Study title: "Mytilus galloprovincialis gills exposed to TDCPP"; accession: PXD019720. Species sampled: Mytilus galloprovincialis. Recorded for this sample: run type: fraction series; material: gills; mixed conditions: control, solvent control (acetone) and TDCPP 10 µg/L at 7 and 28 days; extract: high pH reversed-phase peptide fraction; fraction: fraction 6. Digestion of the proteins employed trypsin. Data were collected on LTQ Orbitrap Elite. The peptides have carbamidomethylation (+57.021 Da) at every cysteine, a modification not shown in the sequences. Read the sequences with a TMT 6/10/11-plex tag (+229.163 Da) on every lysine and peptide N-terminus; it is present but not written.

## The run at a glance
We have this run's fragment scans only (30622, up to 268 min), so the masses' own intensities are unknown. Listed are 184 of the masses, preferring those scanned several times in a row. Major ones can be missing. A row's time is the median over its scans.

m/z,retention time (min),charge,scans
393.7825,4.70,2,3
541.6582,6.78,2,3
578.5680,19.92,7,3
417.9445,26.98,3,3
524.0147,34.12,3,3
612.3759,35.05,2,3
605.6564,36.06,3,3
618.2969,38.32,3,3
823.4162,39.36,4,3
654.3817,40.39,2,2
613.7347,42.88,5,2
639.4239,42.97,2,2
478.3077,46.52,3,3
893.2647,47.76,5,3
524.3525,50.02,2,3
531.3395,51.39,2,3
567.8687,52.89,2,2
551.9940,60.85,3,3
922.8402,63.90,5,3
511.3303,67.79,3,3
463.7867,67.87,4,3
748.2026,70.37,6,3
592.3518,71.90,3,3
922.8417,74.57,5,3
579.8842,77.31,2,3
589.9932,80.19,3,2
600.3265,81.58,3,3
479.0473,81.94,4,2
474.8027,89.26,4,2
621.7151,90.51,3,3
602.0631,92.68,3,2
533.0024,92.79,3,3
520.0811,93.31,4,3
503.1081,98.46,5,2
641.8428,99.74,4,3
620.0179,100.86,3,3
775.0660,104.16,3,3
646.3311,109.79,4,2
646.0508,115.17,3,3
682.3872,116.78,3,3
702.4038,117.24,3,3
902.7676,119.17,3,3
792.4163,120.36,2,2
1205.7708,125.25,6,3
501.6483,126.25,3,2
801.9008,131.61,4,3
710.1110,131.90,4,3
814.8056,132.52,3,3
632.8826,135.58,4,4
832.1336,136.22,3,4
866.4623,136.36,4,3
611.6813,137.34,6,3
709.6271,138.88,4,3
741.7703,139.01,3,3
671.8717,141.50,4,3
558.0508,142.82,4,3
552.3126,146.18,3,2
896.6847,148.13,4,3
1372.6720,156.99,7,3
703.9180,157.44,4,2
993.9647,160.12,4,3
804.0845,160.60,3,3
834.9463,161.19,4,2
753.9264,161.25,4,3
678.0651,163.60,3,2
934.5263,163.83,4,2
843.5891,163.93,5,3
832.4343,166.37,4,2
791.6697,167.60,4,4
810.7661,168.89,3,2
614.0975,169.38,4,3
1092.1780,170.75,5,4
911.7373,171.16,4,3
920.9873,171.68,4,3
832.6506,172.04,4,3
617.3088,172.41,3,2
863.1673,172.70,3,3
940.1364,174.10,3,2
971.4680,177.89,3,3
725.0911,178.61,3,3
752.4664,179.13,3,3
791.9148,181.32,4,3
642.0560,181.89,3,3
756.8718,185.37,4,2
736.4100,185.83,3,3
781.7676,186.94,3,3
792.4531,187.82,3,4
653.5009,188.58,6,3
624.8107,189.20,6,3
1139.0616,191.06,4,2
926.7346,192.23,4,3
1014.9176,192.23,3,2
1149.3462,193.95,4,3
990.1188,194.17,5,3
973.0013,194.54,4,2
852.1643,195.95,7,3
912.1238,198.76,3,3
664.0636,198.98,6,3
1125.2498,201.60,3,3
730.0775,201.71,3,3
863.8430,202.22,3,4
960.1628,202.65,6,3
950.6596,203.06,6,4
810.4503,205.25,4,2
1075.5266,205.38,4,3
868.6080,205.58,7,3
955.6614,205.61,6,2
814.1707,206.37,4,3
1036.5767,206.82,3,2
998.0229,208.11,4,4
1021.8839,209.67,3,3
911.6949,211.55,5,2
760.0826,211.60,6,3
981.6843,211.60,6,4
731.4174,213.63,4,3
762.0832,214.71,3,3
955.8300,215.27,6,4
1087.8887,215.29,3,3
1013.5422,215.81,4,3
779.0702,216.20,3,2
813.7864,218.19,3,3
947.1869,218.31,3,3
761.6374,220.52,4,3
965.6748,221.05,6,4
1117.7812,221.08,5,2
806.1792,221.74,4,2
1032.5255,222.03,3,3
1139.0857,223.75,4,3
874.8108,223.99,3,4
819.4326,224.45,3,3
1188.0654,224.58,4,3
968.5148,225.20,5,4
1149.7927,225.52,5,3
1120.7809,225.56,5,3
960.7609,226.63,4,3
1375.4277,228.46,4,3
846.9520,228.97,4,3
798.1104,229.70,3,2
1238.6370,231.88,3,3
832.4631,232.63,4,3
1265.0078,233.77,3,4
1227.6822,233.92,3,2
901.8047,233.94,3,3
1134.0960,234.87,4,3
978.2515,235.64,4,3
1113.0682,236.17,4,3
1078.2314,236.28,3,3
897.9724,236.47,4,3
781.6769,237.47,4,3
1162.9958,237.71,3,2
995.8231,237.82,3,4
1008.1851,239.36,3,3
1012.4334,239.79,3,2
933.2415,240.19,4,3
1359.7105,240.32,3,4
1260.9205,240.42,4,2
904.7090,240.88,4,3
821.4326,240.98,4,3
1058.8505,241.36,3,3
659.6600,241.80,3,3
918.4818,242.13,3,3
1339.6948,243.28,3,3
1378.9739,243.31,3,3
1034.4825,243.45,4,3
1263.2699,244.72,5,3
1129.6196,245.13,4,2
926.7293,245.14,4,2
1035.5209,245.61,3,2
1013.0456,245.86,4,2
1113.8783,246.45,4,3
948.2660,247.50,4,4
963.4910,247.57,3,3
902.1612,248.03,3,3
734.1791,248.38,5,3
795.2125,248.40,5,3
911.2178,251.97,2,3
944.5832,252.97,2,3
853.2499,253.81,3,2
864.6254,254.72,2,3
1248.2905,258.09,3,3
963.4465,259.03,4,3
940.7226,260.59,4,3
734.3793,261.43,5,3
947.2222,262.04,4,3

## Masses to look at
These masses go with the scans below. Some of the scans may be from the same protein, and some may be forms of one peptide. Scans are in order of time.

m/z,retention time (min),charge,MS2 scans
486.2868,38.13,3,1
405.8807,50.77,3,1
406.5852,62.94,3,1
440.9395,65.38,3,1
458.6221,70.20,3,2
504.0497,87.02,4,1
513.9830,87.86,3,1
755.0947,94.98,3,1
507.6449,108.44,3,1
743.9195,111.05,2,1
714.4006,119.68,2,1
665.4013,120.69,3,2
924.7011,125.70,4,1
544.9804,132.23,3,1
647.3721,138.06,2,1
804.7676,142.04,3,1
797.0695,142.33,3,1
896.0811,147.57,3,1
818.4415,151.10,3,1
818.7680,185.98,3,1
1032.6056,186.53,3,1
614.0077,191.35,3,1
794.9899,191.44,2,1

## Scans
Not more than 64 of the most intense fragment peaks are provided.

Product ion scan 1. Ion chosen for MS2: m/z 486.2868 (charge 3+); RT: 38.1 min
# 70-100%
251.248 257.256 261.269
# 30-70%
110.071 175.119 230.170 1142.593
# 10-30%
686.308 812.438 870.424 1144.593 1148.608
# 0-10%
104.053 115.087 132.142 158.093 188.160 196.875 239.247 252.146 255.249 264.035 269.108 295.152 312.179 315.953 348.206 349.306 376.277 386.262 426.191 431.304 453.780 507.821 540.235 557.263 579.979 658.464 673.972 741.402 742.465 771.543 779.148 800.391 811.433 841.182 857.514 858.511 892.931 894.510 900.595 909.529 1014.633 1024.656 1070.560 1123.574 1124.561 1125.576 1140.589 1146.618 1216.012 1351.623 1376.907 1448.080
Ranked matches:
#1 KAIENMHR [0.99]
Source protein: RRM domain-containing protein (MGAL_10B088761, A0A8B6H7K9)
Labelled peaks: {"Imm-M": 104.053, "Imm-H": 110.071, "y1-NH3": 158.093, "y1": 175.119, "whole tag": 230.170, "y2-NH3": 295.152, "y2": 312.179, "y3-NH3": 426.191, "b5²⁺": 507.821, "y4-NH3": 540.235, "y4": 557.263, "b2": 658.464, "y5": 686.308, "b3": 771.543, "y7": 870.424, "b4": 900.595, "b5": 1014.633}

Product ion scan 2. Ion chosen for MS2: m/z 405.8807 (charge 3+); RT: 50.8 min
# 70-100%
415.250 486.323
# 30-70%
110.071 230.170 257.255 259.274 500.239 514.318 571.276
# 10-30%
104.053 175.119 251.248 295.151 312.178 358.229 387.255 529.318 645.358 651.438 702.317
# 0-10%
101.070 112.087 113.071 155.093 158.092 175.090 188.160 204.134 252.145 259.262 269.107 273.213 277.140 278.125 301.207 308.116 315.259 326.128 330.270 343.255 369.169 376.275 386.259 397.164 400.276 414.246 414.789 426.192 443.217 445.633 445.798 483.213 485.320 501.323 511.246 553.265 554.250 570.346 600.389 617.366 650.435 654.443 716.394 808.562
Ranked matches:
#1 AGGVMAGMHR [0.99]
Source protein: Leucyl aminopeptidase (MGAL_10B063438, A0A8B6EFR5)
Labelled peaks: {"Imm-M": 104.053, "Imm-H": 110.071, "Imm-R-NH3": 112.087, "y1-NH3": 158.092, "y1": 175.119, "whole tag": 230.170, "int MH": 269.107, "a1": 273.213, "y2-NH3": 295.151, "b1": 301.207, "y2": 312.178, "int GMH": 326.128, "b2": 358.229, "a3": 387.255, "int AGMH": 397.164, "b3": 415.250, "y3-NH3": 426.192, "y3": 443.217, "y4-NH3": 483.213, "a4": 486.323, "y4": 500.239, "b4": 514.318, "y5-NH3": 554.250, "y5": 571.276, "a5": 617.366, "b5": 645.358, "y6": 702.317, "b6": 716.394}

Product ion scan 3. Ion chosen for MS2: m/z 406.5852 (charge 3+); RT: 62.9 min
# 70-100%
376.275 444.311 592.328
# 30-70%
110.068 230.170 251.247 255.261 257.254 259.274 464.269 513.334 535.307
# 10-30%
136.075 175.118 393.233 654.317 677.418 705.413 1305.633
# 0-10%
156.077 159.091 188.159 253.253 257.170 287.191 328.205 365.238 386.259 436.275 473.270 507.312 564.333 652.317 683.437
Ranked matches:
#1 YAAGLHK [0.99]
Source protein: Sulfide:quinone oxidoreductase, mitochondrial (MGAL_10B058865, A0A8B6HA03)
Labelled peaks: {"Imm-Y": 136.075, "whole tag": 230.170, "y2²⁺": 257.170, "a1": 365.238, "y1": 376.275, "b1": 393.233, "a2": 436.275, "b2": 464.269, "a3": 507.312, "y2": 513.334, "b3": 535.307, "a4": 564.333, "b4": 592.328, "a5": 677.418, "y4": 683.437, "b5": 705.413}

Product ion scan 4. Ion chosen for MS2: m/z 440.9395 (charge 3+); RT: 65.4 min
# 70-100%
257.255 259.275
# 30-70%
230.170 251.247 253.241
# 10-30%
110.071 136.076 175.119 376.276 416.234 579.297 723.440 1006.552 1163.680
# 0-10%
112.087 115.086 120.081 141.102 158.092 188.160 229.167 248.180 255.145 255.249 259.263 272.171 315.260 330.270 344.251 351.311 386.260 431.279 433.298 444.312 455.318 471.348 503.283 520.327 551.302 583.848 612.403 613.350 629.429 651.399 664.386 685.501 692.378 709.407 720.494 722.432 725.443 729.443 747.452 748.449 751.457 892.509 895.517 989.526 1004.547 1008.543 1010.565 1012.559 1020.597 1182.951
Ranked matches:
#1 ADYIKPR [0.90]
Source protein: Membrane metallo-endopeptidase-like 1 (MGAL_10B055187, A0A8B6E2R5)
Labelled peaks: {"Imm-R-NH3": 112.087, "Imm-Y": 136.076, "y1-NH3": 158.092, "y1": 175.119, "whole tag": 230.170, "y2-NH3": 255.145, "y2": 272.171, "b2": 416.234, "a3": 551.302, "b3": 579.297, "y3-NH3": 612.403, "y3": 629.429, "a4": 664.386, "b4": 692.378, "y6": 1020.597}

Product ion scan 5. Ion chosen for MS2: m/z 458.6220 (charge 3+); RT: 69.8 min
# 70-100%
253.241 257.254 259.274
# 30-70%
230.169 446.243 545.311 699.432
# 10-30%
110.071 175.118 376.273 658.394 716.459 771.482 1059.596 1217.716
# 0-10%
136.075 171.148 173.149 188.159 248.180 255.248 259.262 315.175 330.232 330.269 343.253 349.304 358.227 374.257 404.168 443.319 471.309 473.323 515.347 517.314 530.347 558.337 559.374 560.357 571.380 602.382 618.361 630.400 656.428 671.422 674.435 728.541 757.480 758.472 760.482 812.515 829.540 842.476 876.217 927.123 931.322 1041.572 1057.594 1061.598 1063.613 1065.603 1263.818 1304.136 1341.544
Ranked matches:
#1 TDVIPSKR [0.95]
Source protein: Leucyl aminopeptidase (MGAL_10B063438, A0A8B6EFR5)
Labelled peaks: {"y1": 175.118, "whole tag": 230.169, "b2": 446.243, "y2-NH3": 515.347, "a3": 517.314, "b3": 545.311, "y3-NH3": 602.382, "a4": 630.400, "b4": 658.394, "y4-NH3": 699.432, "y4": 716.459, "y5-NH3": 812.515, "y5": 829.540, "b6": 842.476}

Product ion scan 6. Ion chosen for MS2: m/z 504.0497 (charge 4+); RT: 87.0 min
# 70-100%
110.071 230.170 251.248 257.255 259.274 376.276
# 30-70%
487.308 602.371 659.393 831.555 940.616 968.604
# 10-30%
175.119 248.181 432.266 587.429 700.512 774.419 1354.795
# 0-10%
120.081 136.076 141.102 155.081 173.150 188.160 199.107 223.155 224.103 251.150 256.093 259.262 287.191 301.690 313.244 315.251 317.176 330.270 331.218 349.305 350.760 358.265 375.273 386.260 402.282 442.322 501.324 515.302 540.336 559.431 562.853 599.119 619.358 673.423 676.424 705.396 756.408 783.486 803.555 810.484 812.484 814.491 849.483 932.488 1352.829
Ranked matches:
#1 KLMHLGTDGPEK [0.99]
Source protein: Sulfide:quinone oxidoreductase, mitochondrial (MGAL_10B058865, A0A8B6HA03)
Labelled peaks: {"Imm-H": 110.071, "int GP": 155.081, "int HL-CO": 223.155, "whole tag": 230.170, "int HL": 251.150, "y3²⁺": 301.690, "b2²⁺": 350.760, "y1-H2O": 358.265, "y1": 376.276, "y2-H2O": 487.308, "a1": 559.431, "b1": 587.429, "y3": 602.371, "y4": 659.393, "b2": 700.512, "y5-H2O": 756.408, "y5": 774.419, "a3": 803.555, "b3": 831.555, "y7": 932.488, "a4": 940.616, "b4": 968.604, "b8": 1354.795}

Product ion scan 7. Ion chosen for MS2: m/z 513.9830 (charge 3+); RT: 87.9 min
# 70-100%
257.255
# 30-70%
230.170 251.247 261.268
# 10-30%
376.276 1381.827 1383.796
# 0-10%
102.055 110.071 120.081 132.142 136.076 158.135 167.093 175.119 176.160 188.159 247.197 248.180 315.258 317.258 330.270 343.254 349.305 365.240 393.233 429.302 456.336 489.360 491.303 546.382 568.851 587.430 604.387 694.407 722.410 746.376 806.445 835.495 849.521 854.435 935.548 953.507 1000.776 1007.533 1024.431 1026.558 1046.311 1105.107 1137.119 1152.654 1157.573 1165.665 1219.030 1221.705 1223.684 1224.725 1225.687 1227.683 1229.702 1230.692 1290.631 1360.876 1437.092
Ranked matches:
#1 KFDSIDK [0.90]
Source protein: Dynein heavy chain, axonemal (MGAL_10B085379, A0A8B6GIW3)
Labelled peaks: {"Imm-F": 120.081, "whole tag": 230.170, "y1": 376.276, "y2": 491.303, "b1": 587.430, "y3": 604.387, "y5": 806.445, "b3": 849.521, "y6": 953.507}

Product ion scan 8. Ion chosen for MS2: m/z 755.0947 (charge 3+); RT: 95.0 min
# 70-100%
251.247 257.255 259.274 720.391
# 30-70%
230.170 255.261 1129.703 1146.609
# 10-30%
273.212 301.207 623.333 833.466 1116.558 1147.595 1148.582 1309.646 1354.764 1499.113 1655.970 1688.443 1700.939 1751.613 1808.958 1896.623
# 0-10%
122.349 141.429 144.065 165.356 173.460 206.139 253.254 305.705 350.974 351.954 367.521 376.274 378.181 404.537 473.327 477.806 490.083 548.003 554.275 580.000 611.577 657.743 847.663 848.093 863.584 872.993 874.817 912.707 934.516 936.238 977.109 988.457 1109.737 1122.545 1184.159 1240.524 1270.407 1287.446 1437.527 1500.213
Ranked matches:
#1 APAQKYPDTLPSCK [0.99]
Source protein: Dynein heavy chain, axonemal (MGAL_10B085379, A0A8B6GIW3)
Labelled peaks: {"whole tag": 230.170, "a1": 273.212, "b1": 301.207, "y1": 376.274, "b5²⁺": 477.806, "y3": 623.333, "y4": 720.391, "y5": 833.466, "y6": 934.516, "y8": 1146.609, "y9": 1309.646}

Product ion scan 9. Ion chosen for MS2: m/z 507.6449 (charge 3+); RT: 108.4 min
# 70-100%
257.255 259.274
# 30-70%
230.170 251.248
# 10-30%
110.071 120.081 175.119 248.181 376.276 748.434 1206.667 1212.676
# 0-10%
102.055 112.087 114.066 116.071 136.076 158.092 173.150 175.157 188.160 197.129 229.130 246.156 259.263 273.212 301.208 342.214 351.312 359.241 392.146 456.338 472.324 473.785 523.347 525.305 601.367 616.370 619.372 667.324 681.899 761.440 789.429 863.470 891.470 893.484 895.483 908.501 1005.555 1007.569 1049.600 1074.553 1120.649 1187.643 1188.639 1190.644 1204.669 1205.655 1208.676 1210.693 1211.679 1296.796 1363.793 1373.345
Ranked matches:
#1 AKDFEILAR [0.99]
Source protein: Dynein heavy chain, axonemal (MGAL_10B085379, A0A8B6GIW3)
Labelled peaks: {"Imm-E": 102.055, "Imm-R-NH3": 112.087, "Imm-F": 120.081, "y1-NH3": 158.092, "y1": 175.119, "y2-NH3": 229.130, "whole tag": 230.170, "y2": 246.156, "a1": 273.212, "b1": 301.208, "y3-NH3": 342.214, "y3": 359.241, "y4": 472.324, "b5²⁺": 525.305, "y5": 601.367, "y6": 748.434, "y7": 863.470, "b5": 1049.600}

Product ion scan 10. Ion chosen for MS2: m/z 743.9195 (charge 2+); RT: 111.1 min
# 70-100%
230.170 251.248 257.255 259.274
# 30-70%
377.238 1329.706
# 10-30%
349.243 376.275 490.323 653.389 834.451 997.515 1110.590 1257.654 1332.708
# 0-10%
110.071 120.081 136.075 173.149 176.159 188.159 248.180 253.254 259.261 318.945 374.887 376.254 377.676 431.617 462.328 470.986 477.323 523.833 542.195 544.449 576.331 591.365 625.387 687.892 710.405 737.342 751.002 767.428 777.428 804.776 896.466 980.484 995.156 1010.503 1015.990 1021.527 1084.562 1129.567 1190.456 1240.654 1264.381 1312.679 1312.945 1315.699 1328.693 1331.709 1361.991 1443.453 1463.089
Ranked matches:
#1 FIYTQDNK [0.95]
Source protein: RPAP1/MINIYO-like TPR repeats domain-containing protein (MGAL_10B007760, A0A8B6C7V5)
Labelled peaks: {"Imm-F": 120.081, "Imm-Y": 136.075, "whole tag": 230.170, "a1": 349.243, "y1": 376.275, "b1": 377.238, "a2": 462.328, "b2": 490.323, "a3": 625.387, "b3": 653.389, "y5": 834.451, "b6-NH3": 980.484, "b6": 997.515, "y7": 1110.590}

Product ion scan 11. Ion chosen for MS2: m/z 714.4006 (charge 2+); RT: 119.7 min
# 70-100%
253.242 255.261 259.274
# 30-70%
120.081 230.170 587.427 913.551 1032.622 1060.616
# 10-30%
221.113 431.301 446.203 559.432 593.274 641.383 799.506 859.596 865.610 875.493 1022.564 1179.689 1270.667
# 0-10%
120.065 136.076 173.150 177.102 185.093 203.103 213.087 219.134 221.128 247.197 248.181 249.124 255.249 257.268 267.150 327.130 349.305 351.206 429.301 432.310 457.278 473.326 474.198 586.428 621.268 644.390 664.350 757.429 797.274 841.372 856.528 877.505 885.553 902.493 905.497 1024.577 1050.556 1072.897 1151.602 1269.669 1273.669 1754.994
Ranked matches:
#1 KPDGGFFTT [0.99]
Source protein: Uncharacterized protein (MGAL_10B084806, A0A8B6GU24)
Labelled peaks: {"y1": 120.065, "Imm-F": 120.081, "y2-H2O": 203.103, "y2": 221.113, "whole tag": 230.170, "int PDGG": 327.130, "b5²⁺": 457.278, "int PDGGF": 474.198, "a1": 559.432, "b1": 587.427, "int PDGGFF": 621.268, "b3": 799.506, "y8": 841.372, "b4": 856.528, "a5": 885.553, "b5": 913.551, "a6": 1032.622, "b6": 1060.616}

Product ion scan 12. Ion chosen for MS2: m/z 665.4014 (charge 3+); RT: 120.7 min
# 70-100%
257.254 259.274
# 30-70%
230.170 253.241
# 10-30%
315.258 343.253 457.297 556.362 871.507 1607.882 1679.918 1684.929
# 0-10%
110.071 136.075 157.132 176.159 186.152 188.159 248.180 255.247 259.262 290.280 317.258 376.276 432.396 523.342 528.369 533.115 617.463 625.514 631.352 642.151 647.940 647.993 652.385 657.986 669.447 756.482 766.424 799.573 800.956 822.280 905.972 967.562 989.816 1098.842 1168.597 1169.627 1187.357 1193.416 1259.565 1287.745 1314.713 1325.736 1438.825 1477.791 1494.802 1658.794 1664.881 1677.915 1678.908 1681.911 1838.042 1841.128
Ranked matches:
#1 INVISDKNEFK [0.99]
Source protein: Leucyl aminopeptidase (MGAL_10B063438, A0A8B6EFR5)
Labelled peaks: {"whole tag": 230.170, "a1": 315.258, "b1": 343.253, "y1": 376.276, "b2": 457.297, "y2": 523.342, "a3": 528.369, "b3": 556.362, "y3": 652.385, "b4": 669.447, "b5": 756.482, "y4": 766.424, "b10-H2O²⁺": 800.956, "b6": 871.507, "y7": 1325.736, "y8": 1438.825}

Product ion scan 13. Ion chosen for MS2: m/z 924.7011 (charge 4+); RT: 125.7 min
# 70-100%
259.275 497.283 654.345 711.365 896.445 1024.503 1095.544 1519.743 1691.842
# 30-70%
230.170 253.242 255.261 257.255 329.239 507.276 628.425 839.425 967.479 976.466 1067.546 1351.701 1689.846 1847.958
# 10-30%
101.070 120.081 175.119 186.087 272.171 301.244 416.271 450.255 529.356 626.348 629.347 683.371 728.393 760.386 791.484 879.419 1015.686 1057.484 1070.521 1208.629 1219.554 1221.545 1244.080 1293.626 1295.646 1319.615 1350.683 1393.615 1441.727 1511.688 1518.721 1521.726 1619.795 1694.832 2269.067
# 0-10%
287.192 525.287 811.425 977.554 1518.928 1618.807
Ranked matches:
#1 GYGFGQGAGALSMETGSQFGNKDSEMSNRPR picked at isotope +1 [0.99]
Source protein: Cysteine and glycine-rich protein (MGAL_10B051568, A0A8B6HEV7)
Labelled peaks: {"Imm-Q": 101.070, "Imm-F": 120.081, "y1": 175.119, "int GQ": 186.087, "whole tag": 230.170, "y2": 272.171, "b1": 287.192, "b2": 450.255, "b3": 507.276, "y4-NH3": 525.287, "a4": 626.348, "y5": 629.347, "b4": 654.345, "a5": 683.371, "b5": 711.365, "y6": 760.386, "a6": 811.425, "b6": 839.425, "b7-NH3": 879.419, "b7": 896.445, "b8": 967.479, "y8": 976.466, "b9": 1024.503, "a10": 1067.546, "y17²⁺": 1070.521, "b10": 1095.544, "b11": 1208.629, "y20²⁺": 1244.080, "b12": 1295.646, "y18": 2269.067}

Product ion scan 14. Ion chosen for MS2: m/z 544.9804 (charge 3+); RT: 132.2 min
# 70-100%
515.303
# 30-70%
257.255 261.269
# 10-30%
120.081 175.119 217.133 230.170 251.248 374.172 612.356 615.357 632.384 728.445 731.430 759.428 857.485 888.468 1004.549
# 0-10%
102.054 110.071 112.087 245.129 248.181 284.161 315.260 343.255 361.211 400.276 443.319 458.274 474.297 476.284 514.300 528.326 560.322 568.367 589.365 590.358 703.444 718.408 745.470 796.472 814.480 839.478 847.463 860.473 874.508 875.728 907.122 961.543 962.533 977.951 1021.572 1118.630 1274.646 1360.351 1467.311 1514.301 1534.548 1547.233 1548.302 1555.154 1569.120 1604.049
Ranked matches:
#1 IGDPFEISTLRR [0.99]
Source protein: Leucyl aminopeptidase (MGAL_10B063438, A0A8B6EFR5)
Labelled peaks: {"Imm-E": 102.054, "Imm-R-NH3": 112.087, "Imm-F": 120.081, "y1": 175.119, "int PF-CO": 217.133, "whole tag": 230.170, "int PF": 245.129, "a1": 315.260, "b1": 343.255, "int PFE": 374.172, "b2": 400.276, "int STLR": 458.274, "b3": 515.303, "y4-NH3": 528.326, "b4": 612.356, "y5-NH3": 615.357, "y5": 632.384, "y6-NH3": 728.445, "a5": 731.430, "y6": 745.470, "b5": 759.428, "y7-NH3": 857.485, "a6": 860.473, "y7": 874.508, "b6": 888.468, "y8-NH3": 1004.549, "y8": 1021.572, "y9": 1118.630}

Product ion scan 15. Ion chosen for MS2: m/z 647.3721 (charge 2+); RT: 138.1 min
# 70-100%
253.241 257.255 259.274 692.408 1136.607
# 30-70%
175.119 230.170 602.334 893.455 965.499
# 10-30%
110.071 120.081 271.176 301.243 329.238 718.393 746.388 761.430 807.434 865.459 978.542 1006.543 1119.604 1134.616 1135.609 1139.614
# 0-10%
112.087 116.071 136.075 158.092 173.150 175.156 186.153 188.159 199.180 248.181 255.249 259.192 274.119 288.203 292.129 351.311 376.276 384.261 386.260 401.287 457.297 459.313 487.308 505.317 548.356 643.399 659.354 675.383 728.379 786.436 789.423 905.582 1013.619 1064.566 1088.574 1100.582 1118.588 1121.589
Ranked matches:
#1 LSNDSFLLR [0.99]
Source protein: Reverse transcriptase domain-containing protein (MGAL_10B028209, A0A8B6H6P8)
Labelled peaks: {"Imm-R-NH3": 112.087, "Imm-F": 120.081, "y1-NH3": 158.092, "y1": 175.119, "whole tag": 230.170, "y2-NH3": 271.176, "y2": 288.203, "y3-NH3": 384.261, "y3": 401.287, "y4": 548.356, "b4": 659.354, "a5": 718.393, "b5-H2O": 728.379, "b5": 746.388, "a6": 865.459, "b6": 893.455, "a7": 978.542, "b7": 1006.543}

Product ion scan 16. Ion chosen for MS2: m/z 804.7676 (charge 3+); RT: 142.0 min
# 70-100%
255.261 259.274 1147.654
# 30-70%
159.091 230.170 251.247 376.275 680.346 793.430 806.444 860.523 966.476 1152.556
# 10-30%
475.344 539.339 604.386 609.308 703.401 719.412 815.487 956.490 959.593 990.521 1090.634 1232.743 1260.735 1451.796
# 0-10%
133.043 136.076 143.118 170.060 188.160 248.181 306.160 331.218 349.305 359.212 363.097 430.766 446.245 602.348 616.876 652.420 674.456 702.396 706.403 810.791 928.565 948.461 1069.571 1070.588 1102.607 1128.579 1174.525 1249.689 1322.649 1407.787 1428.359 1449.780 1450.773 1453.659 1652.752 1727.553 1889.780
Ranked matches:
#1 SKADVMGIWCSDEVK [0.99]
Source protein: Leucyl aminopeptidase (MGAL_10B063438, A0A8B6EFR5)
Labelled peaks: {"Imm-C(cam)": 133.043, "Imm-W": 159.091, "whole tag": 230.170, "int CSD": 363.097, "y1": 376.275, "b4²⁺": 430.766, "y2": 475.344, "y3": 604.386, "b2": 674.456, "y4": 719.412, "y5": 806.444, "b4": 860.523, "y6-H2O": 948.461, "b5": 959.593, "y6": 966.476, "b6": 1090.634, "b7": 1147.654, "y7": 1152.556, "a8": 1232.743, "b8": 1260.735, "y9": 1322.649}
Another precursor seems to contribute: ESYAIYIYK (2+, m/z 804.46): b2 446.245, y2 539.339, b3 609.308, y3 652.420, b4 680.346, b5 793.430, y4 815.487, y5 928.565, b6 956.490, b7 1069.571

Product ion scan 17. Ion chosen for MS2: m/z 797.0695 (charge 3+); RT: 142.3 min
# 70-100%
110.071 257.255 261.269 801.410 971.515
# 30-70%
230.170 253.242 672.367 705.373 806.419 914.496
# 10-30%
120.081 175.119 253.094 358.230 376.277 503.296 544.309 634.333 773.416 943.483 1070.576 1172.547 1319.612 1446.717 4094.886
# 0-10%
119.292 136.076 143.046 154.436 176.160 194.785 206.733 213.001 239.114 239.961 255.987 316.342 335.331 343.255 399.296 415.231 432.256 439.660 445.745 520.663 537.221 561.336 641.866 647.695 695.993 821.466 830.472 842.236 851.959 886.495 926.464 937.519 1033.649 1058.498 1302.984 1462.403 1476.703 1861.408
Ranked matches:
#1 QWQELGVFNDHTAMATGVR [0.99]
Source protein: Pre-mRNA-processing factor 19 (MGAL_10B061151, A0A8B6DEU6)
Labelled peaks: {"Imm-H": 110.071, "Imm-F": 120.081, "y1": 175.119, "whole tag": 230.170, "int HT": 239.114, "int DH": 253.094, "b1": 358.230, "y4-NH3": 415.231, "y4": 432.256, "y5": 503.296, "b2": 544.309, "y6": 634.333, "b3": 672.367, "y7": 705.373, "a4": 773.416, "b4": 801.410, "y8": 806.419, "a5": 886.495, "b5": 914.496, "y9": 943.483, "b6": 971.515, "y10": 1058.498, "b7": 1070.576, "y11": 1172.547, "y12": 1319.612, "b10": 1446.717}

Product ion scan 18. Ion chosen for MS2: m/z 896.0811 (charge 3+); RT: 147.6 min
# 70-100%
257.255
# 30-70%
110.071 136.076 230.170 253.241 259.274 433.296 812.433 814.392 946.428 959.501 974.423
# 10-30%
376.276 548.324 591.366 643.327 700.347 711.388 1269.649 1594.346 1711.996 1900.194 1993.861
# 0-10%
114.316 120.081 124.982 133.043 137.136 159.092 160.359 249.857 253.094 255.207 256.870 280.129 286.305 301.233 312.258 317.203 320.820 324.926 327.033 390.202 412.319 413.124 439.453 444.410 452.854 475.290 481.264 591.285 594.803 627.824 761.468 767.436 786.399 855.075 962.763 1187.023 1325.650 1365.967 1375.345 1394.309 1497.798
Ranked matches:
#1 SYYGNCHDVDTWFTYDGK [0.99]
Source protein: Uncharacterized protein (MGAL_10B025309, A0A8B6GM70)
Labelled peaks: {"Imm-H": 110.071, "Imm-F": 120.081, "Imm-C(cam)": 133.043, "Imm-Y": 136.076, "Imm-W": 159.092, "whole tag": 230.170, "int HD": 253.094, "b1": 317.203, "y1": 376.276, "int CHD": 413.124, "y2": 433.296, "y3": 548.324, "b3": 643.327, "b4": 700.347, "y4": 711.388, "a5": 786.399, "y5": 812.433, "b5": 814.392, "a6": 946.428, "y6": 959.501, "b6": 974.423}

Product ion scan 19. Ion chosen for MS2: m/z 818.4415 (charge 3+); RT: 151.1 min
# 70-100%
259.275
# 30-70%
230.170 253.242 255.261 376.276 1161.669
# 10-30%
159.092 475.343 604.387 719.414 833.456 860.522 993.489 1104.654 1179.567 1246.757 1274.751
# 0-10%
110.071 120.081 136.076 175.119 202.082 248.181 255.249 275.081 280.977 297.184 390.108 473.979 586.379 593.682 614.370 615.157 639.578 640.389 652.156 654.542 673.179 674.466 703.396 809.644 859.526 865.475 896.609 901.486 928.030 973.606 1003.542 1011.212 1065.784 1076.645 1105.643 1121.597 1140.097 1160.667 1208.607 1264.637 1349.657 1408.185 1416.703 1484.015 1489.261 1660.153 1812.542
Ranked matches:
#1 SKADLMGIWCNDEVK [0.99]
Source protein: a variant or close relative of Leucyl aminopeptidase (MGAL_10B063438, A0A8B6EFR5)
Labelled peaks: {"Imm-W": 159.092, "whole tag": 230.170, "int CN": 275.081, "y1": 376.276, "int CND": 390.108, "y2": 475.343, "y3-H2O": 586.379, "y3": 604.387, "b2": 674.466, "y4": 719.414, "y5": 833.456, "b4": 860.522, "b5": 973.606, "y6": 993.489, "b6": 1104.654, "b7": 1161.669, "y7": 1179.567, "a8": 1246.757, "b8": 1274.751}

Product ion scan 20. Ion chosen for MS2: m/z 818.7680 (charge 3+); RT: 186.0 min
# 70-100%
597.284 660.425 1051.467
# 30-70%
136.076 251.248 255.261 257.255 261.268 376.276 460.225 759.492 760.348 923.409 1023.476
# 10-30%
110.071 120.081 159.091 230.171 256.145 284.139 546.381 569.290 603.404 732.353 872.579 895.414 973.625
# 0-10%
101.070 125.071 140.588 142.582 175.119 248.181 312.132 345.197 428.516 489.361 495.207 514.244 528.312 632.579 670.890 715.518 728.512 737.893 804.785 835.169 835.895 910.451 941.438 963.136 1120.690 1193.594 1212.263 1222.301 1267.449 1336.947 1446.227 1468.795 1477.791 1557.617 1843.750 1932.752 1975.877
Ranked matches:
#1 DDHYYQPWFTLVGGGIK [0.99]
Source protein: Sulfide:quinone oxidoreductase, mitochondrial (MGAL_10B058865, A0A8B6HA03)
Labelled peaks: {"Imm-Q": 101.070, "Imm-H": 110.071, "Imm-F": 120.081, "Imm-Y": 136.076, "Imm-W": 159.091, "whole tag": 230.171, "int PW-CO": 256.145, "int PW": 284.139, "b1": 345.197, "y1": 376.276, "b2": 460.225, "y2": 489.361, "y3": 546.381, "a3": 569.290, "b3": 597.284, "y4": 603.404, "y5": 660.425, "a4": 732.353, "y6": 759.492, "b4": 760.348, "y7": 872.579, "a5": 895.414, "b5": 923.409, "y8": 973.625, "a6": 1023.476, "b6": 1051.467, "y9": 1120.690}

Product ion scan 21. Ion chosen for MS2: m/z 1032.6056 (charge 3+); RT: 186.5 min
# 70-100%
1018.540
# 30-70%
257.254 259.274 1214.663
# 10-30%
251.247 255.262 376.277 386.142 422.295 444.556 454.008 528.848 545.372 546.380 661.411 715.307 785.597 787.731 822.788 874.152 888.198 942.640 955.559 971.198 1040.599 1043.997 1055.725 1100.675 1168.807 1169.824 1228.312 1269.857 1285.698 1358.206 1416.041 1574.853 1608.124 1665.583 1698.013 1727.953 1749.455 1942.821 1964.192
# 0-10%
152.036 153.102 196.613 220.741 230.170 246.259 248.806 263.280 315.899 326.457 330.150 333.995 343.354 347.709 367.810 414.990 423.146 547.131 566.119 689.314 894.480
Ranked matches:
#1 IKELIITAGGENIAPVPMEDAVK [0.99]
Source protein: long-chain-fatty-acid--CoA ligase (MGAL_10B048638, A0A8B6BSQ7)
Labelled peaks: {"whole tag": 230.170, "y1": 376.277, "y3": 546.380, "y4": 661.411, "b4": 942.640, "y7": 1018.540, "b5": 1055.725, "b6": 1168.807, "y9": 1214.663, "b7": 1269.857, "y10": 1285.698, "b12": 1698.013}

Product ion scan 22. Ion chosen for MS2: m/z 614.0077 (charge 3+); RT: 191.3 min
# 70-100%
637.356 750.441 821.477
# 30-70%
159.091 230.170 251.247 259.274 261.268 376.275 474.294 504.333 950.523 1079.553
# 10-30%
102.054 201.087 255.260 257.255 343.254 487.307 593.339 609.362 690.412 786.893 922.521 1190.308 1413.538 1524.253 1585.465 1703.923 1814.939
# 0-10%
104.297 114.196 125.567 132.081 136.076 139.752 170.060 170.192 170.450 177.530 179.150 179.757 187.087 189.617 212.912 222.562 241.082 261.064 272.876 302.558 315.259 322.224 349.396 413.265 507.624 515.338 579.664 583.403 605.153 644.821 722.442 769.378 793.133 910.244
Ranked matches:
#1 IMYLAEEAWQK [0.99]
Source protein: Sulfide:quinone oxidoreductase, mitochondrial (MGAL_10B058865, A0A8B6HA03)
Labelled peaks: {"Imm-E": 102.054, "Imm-Y": 136.076, "Imm-W": 159.091, "int AE": 201.087, "whole tag": 230.170, "a1": 315.259, "b1": 343.254, "y1": 376.275, "b2": 474.294, "y2-NH3": 487.307, "y2": 504.333, "a3": 609.362, "b3": 637.356, "y3": 690.412, "a4": 722.442, "b4": 750.441, "b5": 821.477, "a6": 922.521, "b6": 950.523, "b7": 1079.553}

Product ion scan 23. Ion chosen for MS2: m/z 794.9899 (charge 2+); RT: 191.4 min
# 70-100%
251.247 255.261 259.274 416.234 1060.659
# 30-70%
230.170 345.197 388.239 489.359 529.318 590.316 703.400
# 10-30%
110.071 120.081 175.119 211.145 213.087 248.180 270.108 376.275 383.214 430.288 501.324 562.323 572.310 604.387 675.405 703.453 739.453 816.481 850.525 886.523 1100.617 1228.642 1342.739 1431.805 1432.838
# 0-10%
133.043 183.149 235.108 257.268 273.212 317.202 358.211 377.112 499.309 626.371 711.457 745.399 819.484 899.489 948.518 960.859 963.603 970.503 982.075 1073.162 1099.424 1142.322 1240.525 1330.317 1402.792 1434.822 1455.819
Ranked matches:
#1 DALPLFVDLK [0.99]
Source protein: Dynein heavy chain, axonemal (MGAL_10B085379, A0A8B6GIW3)
Labelled peaks: {"Imm-F": 120.081, "whole tag": 230.170, "a1": 317.202, "b1": 345.197, "int PLF": 358.211, "y1": 376.275, "a2": 388.239, "b2": 416.234, "y2": 489.359, "a3": 501.324, "b3": 529.318, "int PLFVD": 572.310, "y3": 604.387, "b4": 626.371, "y4": 703.453, "a5": 711.457, "b5": 739.453, "y5": 850.525, "b6": 886.523, "y6": 963.603, "y7": 1060.659, "b8": 1100.617}

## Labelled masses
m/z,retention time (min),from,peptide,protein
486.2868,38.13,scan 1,KAIENMHR,RRM domain-containing protein (A0A8B6H7K9)
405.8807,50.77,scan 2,AGGVMAGMHR,Leucyl aminopeptidase (A0A8B6EFR5)
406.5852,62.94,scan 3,YAAGLHK,"Sulfide:quinone oxidoreductase, mitochondrial (A0A8B6HA03)"
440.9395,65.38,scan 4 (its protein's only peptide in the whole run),ADYIKPR,Membrane metallo-endopeptidase-like 1 (A0A8B6E2R5) (rests on one peptide)
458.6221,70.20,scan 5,TDVIPSKR,Leucyl aminopeptidase (A0A8B6EFR5)
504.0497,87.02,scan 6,KLMHLGTDGPEK,"Sulfide:quinone oxidoreductase, mitochondrial (A0A8B6HA03)"
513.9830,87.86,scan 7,KFDSIDK,"Dynein heavy chain, axonemal (A0A8B6GIW3)"
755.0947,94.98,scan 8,APAQKYPDTLPSCK,"Dynein heavy chain, axonemal (A0A8B6GIW3)"
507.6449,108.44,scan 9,AKDFEILAR,"Dynein heavy chain, axonemal (A0A8B6GIW3)"
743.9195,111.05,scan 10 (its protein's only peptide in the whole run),FIYTQDNK,RPAP1/MINIYO-like TPR repeats domain-containing protein (A0A8B6C7V5) (rests on one peptide)
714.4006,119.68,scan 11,KPDGGFFTT,Uncharacterized protein (A0A8B6GU24)
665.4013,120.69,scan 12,INVISDKNEFK,Leucyl aminopeptidase (A0A8B6EFR5)
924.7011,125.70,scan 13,GYGFGQGAGALSMETGSQFGNKDSEMSNRPR picked at isotope +1,Cysteine and glycine-rich protein (A0A8B6HEV7)
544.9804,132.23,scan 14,IGDPFEISTLRR,Leucyl aminopeptidase (A0A8B6EFR5)
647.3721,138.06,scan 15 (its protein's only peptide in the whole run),LSNDSFLLR,Reverse transcriptase domain-containing protein (A0A8B6H6P8) (rests on one peptide)
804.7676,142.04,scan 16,SKADVMGIWCSDEVK,Leucyl aminopeptidase (A0A8B6EFR5)
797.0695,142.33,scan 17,QWQELGVFNDHTAMATGVR,Pre-mRNA-processing factor 19 (A0A8B6DEU6)
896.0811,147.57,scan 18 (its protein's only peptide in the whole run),SYYGNCHDVDTWFTYDGK,Uncharacterized protein (A0A8B6GM70) (rests on one peptide)
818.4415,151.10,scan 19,SKADLMGIWCNDEVK,a variant or close relative of Leucyl aminopeptidase (A0A8B6EFR5)
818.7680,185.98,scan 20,DDHYYQPWFTLVGGGIK,"Sulfide:quinone oxidoreductase, mitochondrial (A0A8B6HA03)"
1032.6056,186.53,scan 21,IKELIITAGGENIAPVPMEDAVK,long-chain-fatty-acid--CoA ligase (A0A8B6BSQ7)
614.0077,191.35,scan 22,IMYLAEEAWQK,"Sulfide:quinone oxidoreductase, mitochondrial (A0A8B6HA03)"
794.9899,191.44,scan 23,DALPLFVDLK,"Dynein heavy chain, axonemal (A0A8B6GIW3)"

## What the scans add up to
- Scans 2, 5, 12, 14, 16 and 19: 6 peptides of Leucyl aminopeptidase (MGAL_10B063438, A0A8B6EFR5) or of its close relatives.
- Scans 3, 6, 20 and 22: 4 peptides of Sulfide:quinone oxidoreductase, mitochondrial (MGAL_10B058865, A0A8B6HA03). These scans cover residues 64-80, 195-205, 229-235 and 430-441 of its 446 residues.
- Scans 7, 8, 9 and 23: 4 peptides of Dynein heavy chain, axonemal (MGAL_10B085379, A0A8B6GIW3). These scans cover residues 765-778, 789-797, 1279-1288 and 1386-1392 of its 1549 residues.